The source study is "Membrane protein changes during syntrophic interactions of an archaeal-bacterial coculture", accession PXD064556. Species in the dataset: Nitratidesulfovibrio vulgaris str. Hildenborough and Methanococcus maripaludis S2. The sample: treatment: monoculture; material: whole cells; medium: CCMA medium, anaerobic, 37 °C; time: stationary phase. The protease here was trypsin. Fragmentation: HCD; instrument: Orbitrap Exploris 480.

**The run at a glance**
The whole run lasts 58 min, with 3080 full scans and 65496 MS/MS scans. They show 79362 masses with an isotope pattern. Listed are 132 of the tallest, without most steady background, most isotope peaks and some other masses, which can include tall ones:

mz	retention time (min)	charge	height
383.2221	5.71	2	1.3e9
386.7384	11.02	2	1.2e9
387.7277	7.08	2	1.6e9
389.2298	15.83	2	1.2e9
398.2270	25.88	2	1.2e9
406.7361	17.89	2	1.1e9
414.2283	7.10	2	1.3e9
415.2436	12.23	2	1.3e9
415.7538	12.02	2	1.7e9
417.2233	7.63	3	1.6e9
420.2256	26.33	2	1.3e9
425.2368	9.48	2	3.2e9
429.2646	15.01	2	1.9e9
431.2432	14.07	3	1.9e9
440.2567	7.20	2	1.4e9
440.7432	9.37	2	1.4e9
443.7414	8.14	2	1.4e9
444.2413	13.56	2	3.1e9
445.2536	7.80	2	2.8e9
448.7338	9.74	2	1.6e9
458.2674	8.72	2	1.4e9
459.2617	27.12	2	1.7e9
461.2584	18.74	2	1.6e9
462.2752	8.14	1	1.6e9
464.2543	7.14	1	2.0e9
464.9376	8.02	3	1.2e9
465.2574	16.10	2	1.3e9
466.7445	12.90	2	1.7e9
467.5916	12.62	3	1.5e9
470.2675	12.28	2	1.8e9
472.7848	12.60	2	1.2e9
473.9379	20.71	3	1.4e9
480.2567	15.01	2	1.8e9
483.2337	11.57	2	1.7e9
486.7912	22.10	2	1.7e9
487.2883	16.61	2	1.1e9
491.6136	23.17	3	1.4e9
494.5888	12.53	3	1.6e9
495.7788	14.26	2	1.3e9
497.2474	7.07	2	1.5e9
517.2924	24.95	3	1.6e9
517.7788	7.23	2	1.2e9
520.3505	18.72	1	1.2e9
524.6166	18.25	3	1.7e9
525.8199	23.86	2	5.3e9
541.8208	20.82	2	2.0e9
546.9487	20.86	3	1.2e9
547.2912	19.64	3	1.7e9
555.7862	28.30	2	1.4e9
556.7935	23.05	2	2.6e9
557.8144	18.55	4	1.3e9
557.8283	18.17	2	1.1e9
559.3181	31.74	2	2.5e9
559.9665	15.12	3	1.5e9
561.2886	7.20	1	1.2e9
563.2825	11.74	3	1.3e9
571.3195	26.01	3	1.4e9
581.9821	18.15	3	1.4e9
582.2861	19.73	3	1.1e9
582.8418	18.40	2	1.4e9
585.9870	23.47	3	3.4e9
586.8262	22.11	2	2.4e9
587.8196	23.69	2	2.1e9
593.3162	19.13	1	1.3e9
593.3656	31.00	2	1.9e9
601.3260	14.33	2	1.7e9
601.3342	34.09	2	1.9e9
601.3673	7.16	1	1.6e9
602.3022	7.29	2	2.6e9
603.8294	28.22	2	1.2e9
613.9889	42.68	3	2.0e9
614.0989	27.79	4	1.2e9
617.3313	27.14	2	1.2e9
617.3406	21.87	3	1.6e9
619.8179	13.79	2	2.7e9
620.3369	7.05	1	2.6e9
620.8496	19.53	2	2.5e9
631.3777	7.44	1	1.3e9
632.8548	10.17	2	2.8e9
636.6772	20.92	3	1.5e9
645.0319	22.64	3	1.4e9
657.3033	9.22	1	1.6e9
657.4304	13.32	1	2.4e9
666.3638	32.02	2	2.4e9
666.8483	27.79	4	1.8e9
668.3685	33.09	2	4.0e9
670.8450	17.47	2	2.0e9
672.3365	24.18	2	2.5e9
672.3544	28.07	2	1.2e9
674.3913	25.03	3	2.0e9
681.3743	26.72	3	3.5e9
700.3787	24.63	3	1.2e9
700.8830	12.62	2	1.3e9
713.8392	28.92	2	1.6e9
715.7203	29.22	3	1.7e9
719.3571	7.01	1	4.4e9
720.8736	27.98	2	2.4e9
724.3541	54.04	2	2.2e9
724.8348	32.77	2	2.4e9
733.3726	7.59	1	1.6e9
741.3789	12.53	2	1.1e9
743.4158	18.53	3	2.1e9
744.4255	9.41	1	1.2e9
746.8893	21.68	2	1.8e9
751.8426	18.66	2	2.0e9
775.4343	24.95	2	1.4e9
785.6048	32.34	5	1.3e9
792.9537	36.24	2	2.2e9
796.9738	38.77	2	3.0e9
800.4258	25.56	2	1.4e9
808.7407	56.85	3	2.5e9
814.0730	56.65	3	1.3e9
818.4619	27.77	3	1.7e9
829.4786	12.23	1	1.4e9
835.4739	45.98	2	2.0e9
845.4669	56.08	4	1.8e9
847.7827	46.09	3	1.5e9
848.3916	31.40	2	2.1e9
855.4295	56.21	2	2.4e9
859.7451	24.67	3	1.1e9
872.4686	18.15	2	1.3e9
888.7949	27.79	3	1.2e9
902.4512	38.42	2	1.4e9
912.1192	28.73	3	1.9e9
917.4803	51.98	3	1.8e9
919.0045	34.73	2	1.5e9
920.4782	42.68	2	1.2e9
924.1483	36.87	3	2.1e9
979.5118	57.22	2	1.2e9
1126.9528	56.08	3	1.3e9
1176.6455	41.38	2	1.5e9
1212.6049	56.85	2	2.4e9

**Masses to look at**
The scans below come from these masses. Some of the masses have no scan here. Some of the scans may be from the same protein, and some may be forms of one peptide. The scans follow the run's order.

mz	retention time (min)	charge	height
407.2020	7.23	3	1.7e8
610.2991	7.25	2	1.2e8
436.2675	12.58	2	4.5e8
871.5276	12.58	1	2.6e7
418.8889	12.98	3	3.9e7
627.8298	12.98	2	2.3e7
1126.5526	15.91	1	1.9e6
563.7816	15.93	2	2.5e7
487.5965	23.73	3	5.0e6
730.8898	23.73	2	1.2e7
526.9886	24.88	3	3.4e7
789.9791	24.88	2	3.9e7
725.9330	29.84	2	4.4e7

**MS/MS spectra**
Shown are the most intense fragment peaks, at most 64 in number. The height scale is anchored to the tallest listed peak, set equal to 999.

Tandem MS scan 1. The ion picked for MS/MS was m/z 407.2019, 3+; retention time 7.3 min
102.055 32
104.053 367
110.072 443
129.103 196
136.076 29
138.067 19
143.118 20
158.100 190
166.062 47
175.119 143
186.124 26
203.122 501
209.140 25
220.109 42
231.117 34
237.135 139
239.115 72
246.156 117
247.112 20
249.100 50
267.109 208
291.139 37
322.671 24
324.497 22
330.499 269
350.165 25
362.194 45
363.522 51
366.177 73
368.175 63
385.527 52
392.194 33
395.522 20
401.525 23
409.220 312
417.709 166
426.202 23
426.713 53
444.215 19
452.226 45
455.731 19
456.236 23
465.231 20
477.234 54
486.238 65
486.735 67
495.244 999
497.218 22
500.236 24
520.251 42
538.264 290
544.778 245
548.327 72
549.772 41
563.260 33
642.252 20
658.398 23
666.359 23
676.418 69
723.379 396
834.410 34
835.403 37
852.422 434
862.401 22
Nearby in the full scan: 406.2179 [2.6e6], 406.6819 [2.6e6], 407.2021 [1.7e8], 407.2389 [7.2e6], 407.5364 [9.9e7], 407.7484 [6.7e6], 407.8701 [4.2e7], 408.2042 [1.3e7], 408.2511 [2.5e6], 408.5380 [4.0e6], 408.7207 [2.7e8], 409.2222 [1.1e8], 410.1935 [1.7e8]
Annotated peaks:
imm E: 102.055
imm M: 104.053
imm H: 110.072
imm Y: 136.076
y1: 175.119
int. GK: 186.124
a2: 203.122
int. VH-28: 209.140
b2: 231.117
int. VH: 237.135
int. HE-28: 239.115
y2: 246.156
int. HE-18: 249.100
int. HE: 267.109
y8^3: 330.499
b3-18: 350.165
y6^2: 362.194
y9^3: 363.522
int. VHE: 366.177
b3: 368.175
y3-17: 392.194
precursor-17^3: 401.525
y3: 409.220
y7-18^2: 417.709
y7^2: 426.713
int. HEGK: 452.226
y8-18^2: 486.238
y8-17^2: 486.735
y8^2: 495.244
b4: 497.218
y4-18: 520.251
y4: 538.264
y9^2: 544.778
y5: 666.359
y6: 723.379
y7-18: 834.410
y7-17: 835.403
y7: 852.422
Potential peptides: {"MVHEGKEYAR": 0.99}
From: Polyferredoxin, associated with F420-non-reducing hydrogenase (vhuB, Q6LWL7)

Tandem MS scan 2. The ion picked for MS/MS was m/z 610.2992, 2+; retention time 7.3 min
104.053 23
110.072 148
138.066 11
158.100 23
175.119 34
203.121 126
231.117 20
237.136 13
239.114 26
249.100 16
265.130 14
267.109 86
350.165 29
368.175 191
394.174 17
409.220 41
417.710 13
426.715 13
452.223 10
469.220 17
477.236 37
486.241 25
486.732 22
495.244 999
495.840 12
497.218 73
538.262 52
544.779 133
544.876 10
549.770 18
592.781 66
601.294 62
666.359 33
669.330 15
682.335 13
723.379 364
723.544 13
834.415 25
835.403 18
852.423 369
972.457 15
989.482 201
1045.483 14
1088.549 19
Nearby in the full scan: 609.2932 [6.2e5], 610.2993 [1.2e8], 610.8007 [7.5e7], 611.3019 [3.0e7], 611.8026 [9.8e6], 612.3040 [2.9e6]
Same neutral mass as scan 1, in a different charge state and at about the same time. Recurring here: scan 1's y3, y4, y5, y6, y7, y7^2, y8^2 and y9^2.
Annotated peaks:
imm M: 104.053
imm H: 110.072
y1: 175.119
a2: 203.121
b2: 231.117
int. VH: 237.136
int. HE-28: 239.114
int. HE-18: 249.100
int. HE: 267.109
b3-18: 350.165
b3: 368.175
y3: 409.220
y7-18^2: 417.710
y7^2: 426.715
int. HEGK: 452.223
a4: 469.220
y8-18^2: 486.241
y8-17^2: 486.732
y8^2: 495.244
b4: 497.218
y4: 538.262
y9^2: 544.779
precursor-18^2: 601.294
y5: 666.359
b6: 682.335
y6: 723.379
y7-18: 834.415
y7-17: 835.403
y7: 852.423
y8-17: 972.457
y8: 989.482
b9: 1045.483
y9: 1088.549
Potential peptides: {"MVHEGKEYAR": 0.99}
From: Polyferredoxin, associated with F420-non-reducing hydrogenase (vhuB, Q6LWL7)

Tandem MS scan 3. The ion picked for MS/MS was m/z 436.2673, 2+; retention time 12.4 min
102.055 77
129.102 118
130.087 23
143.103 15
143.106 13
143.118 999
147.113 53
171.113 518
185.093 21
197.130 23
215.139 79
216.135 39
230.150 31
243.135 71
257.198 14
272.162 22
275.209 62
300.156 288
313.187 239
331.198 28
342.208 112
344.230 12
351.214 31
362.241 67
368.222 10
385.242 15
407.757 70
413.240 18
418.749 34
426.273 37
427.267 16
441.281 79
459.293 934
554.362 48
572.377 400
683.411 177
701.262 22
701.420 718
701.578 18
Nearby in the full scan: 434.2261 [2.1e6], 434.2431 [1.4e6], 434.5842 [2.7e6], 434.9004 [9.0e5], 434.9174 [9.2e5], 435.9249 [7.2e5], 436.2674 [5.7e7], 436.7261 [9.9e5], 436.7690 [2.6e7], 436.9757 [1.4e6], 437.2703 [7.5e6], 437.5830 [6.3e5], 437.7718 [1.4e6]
Annotated peaks:
imm E: 102.055
y1-18: 129.102
y1-17: 130.087
a2: 143.118
y1: 147.113
b2: 171.113
int. PS: 185.093
int. LE-28: 215.139
int. SK: 216.135
y4^2: 230.150
int. LE: 243.135
y2-18: 257.198
a3: 272.162
y2: 275.209
b3: 300.156
int. PSK: 313.187
y6-18^2: 342.208
y3-18: 344.230
y6^2: 351.214
y3: 362.241
y7^2: 407.757
b4: 413.240
int. LPSK: 426.273
y4-18: 441.281
y4: 459.293
y5-18: 554.362
y5: 572.377
y6-18: 683.411
y6: 701.420
Potential peptides: {"GLELPSKK": 0.99}
From: Polyferredoxin, associated with F420-non-reducing hydrogenase (vhuB, Q6LWL7)

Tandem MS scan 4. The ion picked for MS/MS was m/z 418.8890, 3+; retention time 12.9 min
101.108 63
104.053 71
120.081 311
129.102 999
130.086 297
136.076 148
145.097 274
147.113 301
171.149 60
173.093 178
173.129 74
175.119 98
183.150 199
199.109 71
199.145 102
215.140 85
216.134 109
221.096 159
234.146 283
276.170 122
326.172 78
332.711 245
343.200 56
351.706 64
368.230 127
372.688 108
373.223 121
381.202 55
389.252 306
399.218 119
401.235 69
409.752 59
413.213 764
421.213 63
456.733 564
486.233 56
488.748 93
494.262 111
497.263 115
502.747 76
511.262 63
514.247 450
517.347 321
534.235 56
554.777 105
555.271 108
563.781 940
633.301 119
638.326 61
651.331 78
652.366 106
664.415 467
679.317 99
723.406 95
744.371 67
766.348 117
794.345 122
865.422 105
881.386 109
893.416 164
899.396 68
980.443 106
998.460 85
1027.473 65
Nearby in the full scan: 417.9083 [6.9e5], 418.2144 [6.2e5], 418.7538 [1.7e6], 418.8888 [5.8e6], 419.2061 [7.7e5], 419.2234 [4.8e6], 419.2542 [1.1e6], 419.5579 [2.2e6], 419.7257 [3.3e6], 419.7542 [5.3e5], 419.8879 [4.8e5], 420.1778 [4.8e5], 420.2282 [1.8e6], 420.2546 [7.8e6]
Annotated peaks:
a1: 101.108
imm F: 120.081
y1-18: 129.102
y1-17: 130.086
imm Y: 136.076
y1: 147.113
y3^2: 199.109
y2-18: 216.134
y2: 234.146
b3-17: 326.172
b3: 343.200
b6-17^2: 372.688
b6^2: 381.202
y6^2: 399.218
precursor-17^3: 413.213
b7-17^2: 421.213
y7^2: 456.733
int. VDDR: 486.233
y4: 494.262
b8-17^2: 502.747
b8^2: 511.262
y8^2: 514.247
int. DDRF: 534.235
b9^2: 554.777
y9-17^2: 555.271
y9^2: 563.781
b6-17: 744.371
Potential peptides: {"KVDDRFPYSK": 0.99}
From: Polyferredoxin, associated with F420-non-reducing hydrogenase (vhuB, Q6LWL7)

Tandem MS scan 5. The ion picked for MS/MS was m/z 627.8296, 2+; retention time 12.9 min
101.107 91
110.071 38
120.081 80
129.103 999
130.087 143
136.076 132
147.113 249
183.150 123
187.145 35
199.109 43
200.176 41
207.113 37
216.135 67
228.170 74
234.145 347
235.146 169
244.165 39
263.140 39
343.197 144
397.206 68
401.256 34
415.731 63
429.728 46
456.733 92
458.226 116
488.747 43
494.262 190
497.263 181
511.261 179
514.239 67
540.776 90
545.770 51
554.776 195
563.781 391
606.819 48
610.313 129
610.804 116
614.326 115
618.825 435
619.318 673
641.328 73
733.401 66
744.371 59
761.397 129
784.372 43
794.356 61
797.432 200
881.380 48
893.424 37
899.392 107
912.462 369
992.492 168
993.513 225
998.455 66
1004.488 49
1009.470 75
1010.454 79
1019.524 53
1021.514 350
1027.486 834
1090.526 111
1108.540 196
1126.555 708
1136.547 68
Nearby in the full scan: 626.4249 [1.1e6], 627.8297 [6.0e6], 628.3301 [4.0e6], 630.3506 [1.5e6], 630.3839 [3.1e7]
The same neutral mass as scan 4, in a different charge state and at about the same time. The peaks in common include that scan's b3, b8^2, b9^2, y1, y2, y4, y7^2 and y9^2.
Annotated peaks:
a1: 101.107
imm F: 120.081
y1-18: 129.103
y1-17: 130.087
imm Y: 136.076
y1: 147.113
a2: 200.176
y2-18: 216.135
b2: 228.170
y2: 234.145
b3: 343.197
y3: 397.206
b7^2: 429.728
y7^2: 456.733
b4: 458.226
y4: 494.262
b8^2: 511.261
b9-18^2: 545.770
b9^2: 554.776
y9^2: 563.781
b5: 614.326
precursor-18^2: 618.825
precursor-17^2: 619.318
y5: 641.328
a6: 733.401
b6-17: 744.371
b6: 761.397
y6: 797.432
y7: 912.462
a8: 993.513
b8-17: 1004.488
y8-18: 1009.470
y8-17: 1010.454
b8: 1021.514
y8: 1027.486
b9-18: 1090.526
b9: 1108.540
y9: 1126.555
Potential peptides: {"KVDDRFPYSK": 0.99}
From: Polyferredoxin, associated with F420-non-reducing hydrogenase (vhuB, Q6LWL7)

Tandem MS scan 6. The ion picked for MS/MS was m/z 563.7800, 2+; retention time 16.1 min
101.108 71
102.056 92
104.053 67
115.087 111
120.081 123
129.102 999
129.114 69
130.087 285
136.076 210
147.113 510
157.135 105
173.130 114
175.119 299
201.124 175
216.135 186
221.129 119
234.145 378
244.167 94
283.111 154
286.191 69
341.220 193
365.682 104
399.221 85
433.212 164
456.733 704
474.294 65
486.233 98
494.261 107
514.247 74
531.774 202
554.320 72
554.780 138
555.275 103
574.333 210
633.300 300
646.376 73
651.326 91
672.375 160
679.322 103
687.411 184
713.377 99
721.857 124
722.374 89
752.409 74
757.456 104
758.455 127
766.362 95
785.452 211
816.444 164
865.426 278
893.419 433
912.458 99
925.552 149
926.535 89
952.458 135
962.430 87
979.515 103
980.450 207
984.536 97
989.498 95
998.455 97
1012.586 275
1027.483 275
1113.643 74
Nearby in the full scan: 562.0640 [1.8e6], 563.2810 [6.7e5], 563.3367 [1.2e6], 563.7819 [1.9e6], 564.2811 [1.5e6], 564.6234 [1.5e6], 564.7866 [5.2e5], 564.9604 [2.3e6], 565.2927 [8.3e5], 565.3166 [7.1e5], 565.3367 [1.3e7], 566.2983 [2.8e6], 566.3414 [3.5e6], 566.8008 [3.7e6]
Compared with scan 5, the neutral mass is about 128.10 Da lighter. Recurring here: scan 5's y1, y2, y4, y7, y7^2 and y8. Moved by the same mass, divided by the ion's charge: scan 5's b5 to 486.233 (b4 here), b6 to 633.300 (b5 here), b7^2 to 365.682 (b6^2 here), b8 to 893.419 (b7 here), b9 to 980.450 (b8 here).
Annotated peaks:
imm K: 101.108
imm F: 120.081
y1-18: 129.102
imm R: 129.114
y1-17: 130.087
imm Y: 136.076
y1: 147.113
y2-18: 216.135
y2: 234.145
b6^2: 365.682
y6^2: 399.221
y7^2: 456.733
b4: 486.233
y4: 494.261
y8^2: 514.247
precursor-18^2: 554.780
b5: 633.300
a7: 865.426
b7: 893.419
y7: 912.458
a8: 952.458
b8-18: 962.430
b8: 980.450
y8: 1027.483
Potential peptides: {"VDDRFPYSK": 0.99}
From: Polyferredoxin, associated with F420-non-reducing hydrogenase (vhuB, Q6LWL7)

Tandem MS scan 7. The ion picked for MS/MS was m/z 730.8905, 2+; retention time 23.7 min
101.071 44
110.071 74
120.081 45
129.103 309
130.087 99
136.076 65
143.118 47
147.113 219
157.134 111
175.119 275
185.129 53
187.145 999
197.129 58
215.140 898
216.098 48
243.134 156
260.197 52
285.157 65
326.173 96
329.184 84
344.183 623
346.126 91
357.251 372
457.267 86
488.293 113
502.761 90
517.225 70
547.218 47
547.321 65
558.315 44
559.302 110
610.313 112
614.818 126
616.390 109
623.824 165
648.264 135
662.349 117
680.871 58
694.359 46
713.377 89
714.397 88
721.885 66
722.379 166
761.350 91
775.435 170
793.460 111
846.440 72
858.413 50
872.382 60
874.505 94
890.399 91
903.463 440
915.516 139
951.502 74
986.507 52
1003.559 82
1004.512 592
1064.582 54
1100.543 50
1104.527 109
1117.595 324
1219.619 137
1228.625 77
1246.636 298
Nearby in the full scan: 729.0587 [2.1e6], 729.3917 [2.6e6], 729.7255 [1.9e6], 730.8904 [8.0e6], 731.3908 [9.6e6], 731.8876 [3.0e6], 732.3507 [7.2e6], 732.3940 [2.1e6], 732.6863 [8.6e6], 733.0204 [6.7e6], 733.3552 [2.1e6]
Annotated peaks:
y1-18: 129.103
y1-17: 130.087
y1: 147.113
a2: 187.145
b2-18: 197.129
b2: 215.140
int. LE: 243.134
y2: 260.197
b3-18: 326.173
b3: 344.183
y3: 357.251
b4: 457.267
y4: 488.293
y9^2: 502.761
b5: 558.315
y10^2: 559.302
y11-18^2: 614.818
y5: 616.390
y11^2: 623.824
precursor-18^2: 721.885
precursor-17^2: 722.379
y7: 846.440
y8: 903.463
y9-18: 986.507
y9: 1004.512
b10: 1104.527
y10: 1117.595
y11-18: 1228.625
y11: 1246.636
Potential peptides: {"TLELTGDDKMPLK": 0.99}
From: Polyferredoxin, associated with F420-non-reducing hydrogenase (vhuB, Q6LWL7)

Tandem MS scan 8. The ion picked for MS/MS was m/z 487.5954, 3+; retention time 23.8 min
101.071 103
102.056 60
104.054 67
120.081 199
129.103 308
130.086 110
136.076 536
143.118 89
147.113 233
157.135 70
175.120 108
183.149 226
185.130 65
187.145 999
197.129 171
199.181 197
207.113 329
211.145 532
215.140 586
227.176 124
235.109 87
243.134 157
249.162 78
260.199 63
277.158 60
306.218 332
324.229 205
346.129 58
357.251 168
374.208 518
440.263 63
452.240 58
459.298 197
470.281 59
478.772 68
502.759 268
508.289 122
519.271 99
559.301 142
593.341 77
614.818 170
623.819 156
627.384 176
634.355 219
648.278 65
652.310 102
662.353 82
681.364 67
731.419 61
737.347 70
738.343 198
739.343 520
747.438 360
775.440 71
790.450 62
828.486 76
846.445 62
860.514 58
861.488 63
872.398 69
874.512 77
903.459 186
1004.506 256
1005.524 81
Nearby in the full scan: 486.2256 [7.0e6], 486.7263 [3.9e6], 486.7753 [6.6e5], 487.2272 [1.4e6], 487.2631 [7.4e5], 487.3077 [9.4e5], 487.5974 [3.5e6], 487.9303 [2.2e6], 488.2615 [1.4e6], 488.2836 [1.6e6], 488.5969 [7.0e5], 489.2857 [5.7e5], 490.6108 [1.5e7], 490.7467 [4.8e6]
Same neutral mass as scan 7, at another charge and at about the same time. The peaks in common include that scan's y2, y3, y7, y8, y9, y9^2, y10^2 and y11^2.
Annotated peaks:
imm E: 102.056
imm M: 104.054
y1-18: 129.103
y1-17: 130.086
y1: 147.113
a2: 187.145
b2-18: 197.129
b2: 215.140
y2: 260.199
y3: 357.251
y8^2: 452.240
y4-18: 470.281
y9^2: 502.759
y10^2: 559.301
y11-18^2: 614.818
y11^2: 623.819
y6: 731.419
y7: 846.445
y8: 903.459
y9: 1004.506
Potential peptides: {"TLELTGDDKMPLK": 0.99}
From: Polyferredoxin, associated with F420-non-reducing hydrogenase (vhuB, Q6LWL7)

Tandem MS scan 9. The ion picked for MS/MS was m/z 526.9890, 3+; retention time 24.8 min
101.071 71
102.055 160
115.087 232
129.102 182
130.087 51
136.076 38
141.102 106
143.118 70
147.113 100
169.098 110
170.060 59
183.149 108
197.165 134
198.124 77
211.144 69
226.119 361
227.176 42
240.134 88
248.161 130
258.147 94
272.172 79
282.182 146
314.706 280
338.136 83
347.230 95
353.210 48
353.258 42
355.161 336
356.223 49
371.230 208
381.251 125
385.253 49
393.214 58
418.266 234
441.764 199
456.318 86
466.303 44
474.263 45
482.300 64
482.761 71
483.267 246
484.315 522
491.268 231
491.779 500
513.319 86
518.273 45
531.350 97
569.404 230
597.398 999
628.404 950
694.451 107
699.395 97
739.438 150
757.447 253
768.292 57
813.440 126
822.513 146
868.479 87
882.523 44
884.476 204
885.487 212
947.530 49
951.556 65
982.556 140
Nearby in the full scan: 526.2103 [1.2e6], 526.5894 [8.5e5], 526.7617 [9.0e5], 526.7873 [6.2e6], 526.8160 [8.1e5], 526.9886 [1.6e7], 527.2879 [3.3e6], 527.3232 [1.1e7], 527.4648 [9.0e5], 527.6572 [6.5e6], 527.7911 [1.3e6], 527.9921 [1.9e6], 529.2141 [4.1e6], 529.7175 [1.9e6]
Annotated peaks:
imm Q: 101.071
imm E: 102.055
y1-18: 129.102
y1-17: 130.087
y1: 147.113
int. IP-28: 183.149
int. PQ-28: 198.124
int. IP: 211.144
int. PQ: 226.119
int. II: 227.176
b2-18: 240.134
y2: 248.161
b2: 258.147
int. PIA: 282.182
y6^2: 314.706
y3: 347.230
int. PQE: 355.161
b3: 371.230
int. PIAV: 381.251
y4: 418.266
a4: 456.318
b4-18: 466.303
int. PIAVT: 482.300
y9-17^2: 483.267
b4: 484.315
y9^2: 491.779
y5: 531.350
a5: 569.404
b5: 597.398
y6: 628.404
b6: 694.451
y7-18: 739.438
y7: 757.447
b7: 822.513
y8-17: 868.479
b8: 951.556
y9: 982.556
Potential peptides: {"KEIIIPQEPIAVTK": 0.99}
From: Polyferredoxin, associated with F420-non-reducing hydrogenase (vhuB, Q6LWL7)

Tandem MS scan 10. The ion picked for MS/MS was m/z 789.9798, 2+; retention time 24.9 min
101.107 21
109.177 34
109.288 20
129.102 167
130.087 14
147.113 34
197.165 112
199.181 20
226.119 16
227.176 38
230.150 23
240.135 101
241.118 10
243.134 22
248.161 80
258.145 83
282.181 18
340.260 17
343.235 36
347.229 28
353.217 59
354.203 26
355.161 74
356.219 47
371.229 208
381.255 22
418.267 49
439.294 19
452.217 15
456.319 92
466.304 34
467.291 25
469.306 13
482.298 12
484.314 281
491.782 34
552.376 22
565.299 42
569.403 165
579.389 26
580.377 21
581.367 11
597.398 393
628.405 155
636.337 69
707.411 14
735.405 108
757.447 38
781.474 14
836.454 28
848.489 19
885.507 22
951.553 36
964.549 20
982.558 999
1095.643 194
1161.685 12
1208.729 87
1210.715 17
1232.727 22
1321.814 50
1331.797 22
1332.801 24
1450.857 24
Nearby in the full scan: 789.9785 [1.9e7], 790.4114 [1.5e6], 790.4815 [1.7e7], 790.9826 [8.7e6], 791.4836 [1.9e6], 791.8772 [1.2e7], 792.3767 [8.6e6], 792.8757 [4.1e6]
Same neutral mass as scan 9, at another charge and at about the same time. The peaks in common include scan 9's y1, y2, y3, y4, y6, y7, y9 and y9^2.
Annotated peaks:
a1: 101.107
y1-18: 129.102
y1-17: 130.087
y1: 147.113
int. II-28: 199.181
int. PQ: 226.119
int. II: 227.176
a2: 230.150
b2-18: 240.135
b2-17: 241.118
int. EI: 243.134
y2: 248.161
b2: 258.145
int. PIA: 282.181
int. III: 340.260
a3: 343.235
y3: 347.229
b3-18: 353.217
b3-17: 354.203
int. PQE: 355.161
int. EII: 356.219
b3: 371.229
y4: 418.267
int. PQEP: 452.217
a4: 456.319
b4-18: 466.304
b4-17: 467.291
int. EIII: 469.306
int. PIAVT: 482.298
b4: 484.314
y9^2: 491.782
int. PQEPI: 565.299
a5: 569.403
b5-18: 579.389
b5-17: 580.377
b5: 597.398
y6: 628.405
int. PQEPIA: 636.337
y7: 757.447
y8: 885.507
b8: 951.553
y9-18: 964.549
y9: 982.558
y10: 1095.643
b10: 1161.685
y11: 1208.729
b11: 1232.727
y12: 1321.814
b12: 1331.797
b12 isotope: 1332.801
y13: 1450.857
Potential peptides: {"KEIIIPQEPIAVTK": 0.99}
From: Polyferredoxin, associated with F420-non-reducing hydrogenase (vhuB, Q6LWL7)

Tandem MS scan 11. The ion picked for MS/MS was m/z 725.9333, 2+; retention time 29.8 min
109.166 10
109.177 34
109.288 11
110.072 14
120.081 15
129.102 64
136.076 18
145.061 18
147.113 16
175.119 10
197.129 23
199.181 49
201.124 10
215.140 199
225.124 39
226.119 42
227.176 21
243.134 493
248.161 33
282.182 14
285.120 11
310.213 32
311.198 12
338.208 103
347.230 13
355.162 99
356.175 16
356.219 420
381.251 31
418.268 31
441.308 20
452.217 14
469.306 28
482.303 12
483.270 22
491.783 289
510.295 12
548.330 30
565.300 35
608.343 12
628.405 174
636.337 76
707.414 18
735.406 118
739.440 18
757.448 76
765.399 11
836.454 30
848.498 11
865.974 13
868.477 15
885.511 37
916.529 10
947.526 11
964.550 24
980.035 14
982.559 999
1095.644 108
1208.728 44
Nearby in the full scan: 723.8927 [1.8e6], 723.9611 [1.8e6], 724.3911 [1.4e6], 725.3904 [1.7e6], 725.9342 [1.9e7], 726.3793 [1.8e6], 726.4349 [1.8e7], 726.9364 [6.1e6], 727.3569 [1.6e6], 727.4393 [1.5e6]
Compared with scan 10, the neutral mass is about 128.09 Da lighter. Recurring here: that scan's y4, y6, y7, y8, y9, y9^2, y10 and y11. Moved by the same mass: scan 10's b3 to 243.134 (b2 here), b4 to 356.219 (b3 here), b5 to 469.306 (b4 here).
Annotated peaks:
y1-18: 129.102
y1: 147.113
int. II-28: 199.181
int. VT: 201.124
a2: 215.140
b2-18: 225.124
int. PQ: 226.119
int. II: 227.176
b2: 243.134
y2: 248.161
int. PIA: 282.182
b3-18: 338.208
y3: 347.230
int. PQE: 355.162
b3: 356.219
int. PIAV: 381.251
y4: 418.268
a4: 441.308
int. PQEP: 452.217
b4: 469.306
y9-17^2: 483.270
y9^2: 491.783
y10^2: 548.330
int. PQEPI: 565.300
y6: 628.405
int. PQEPIA: 636.337
y7-18: 739.440
y7: 757.448
y8-17: 868.477
y8: 885.511
y9-18: 964.550
y9: 982.559
y10: 1095.644
y11: 1208.728
Potential peptides: {"EIIIPQEPIAVTK": 0.99}
From: Polyferredoxin, associated with F420-non-reducing hydrogenase (vhuB, Q6LWL7)

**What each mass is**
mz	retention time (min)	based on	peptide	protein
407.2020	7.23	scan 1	MVHEGKEYAR	vhuB
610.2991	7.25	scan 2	MVHEGKEYAR	vhuB
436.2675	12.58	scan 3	GLELPSKK	vhuB
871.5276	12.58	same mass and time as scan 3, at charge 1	GLELPSKK	vhuB
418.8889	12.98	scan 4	KVDDRFPYSK	vhuB
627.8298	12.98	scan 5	KVDDRFPYSK	vhuB
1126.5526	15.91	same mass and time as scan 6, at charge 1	VDDRFPYSK	vhuB
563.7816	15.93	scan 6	VDDRFPYSK	vhuB
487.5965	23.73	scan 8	TLELTGDDKMPLK	vhuB
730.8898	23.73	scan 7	TLELTGDDKMPLK	vhuB
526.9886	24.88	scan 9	KEIIIPQEPIAVTK	vhuB
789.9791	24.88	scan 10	KEIIIPQEPIAVTK	vhuB
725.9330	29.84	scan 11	EIIIPQEPIAVTK	vhuB

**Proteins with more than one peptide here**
- Scans 1, 2, 3, 4, 5, 6, 7, 8, 9, 10 and 11: 7 peptides of Polyferredoxin, associated with F420-non-reducing hydrogenase (vhuB, Q6LWL7). These scans cover residues 67-76, 105-118, 278-285, 316-325 and 347-359 of its 383 residues.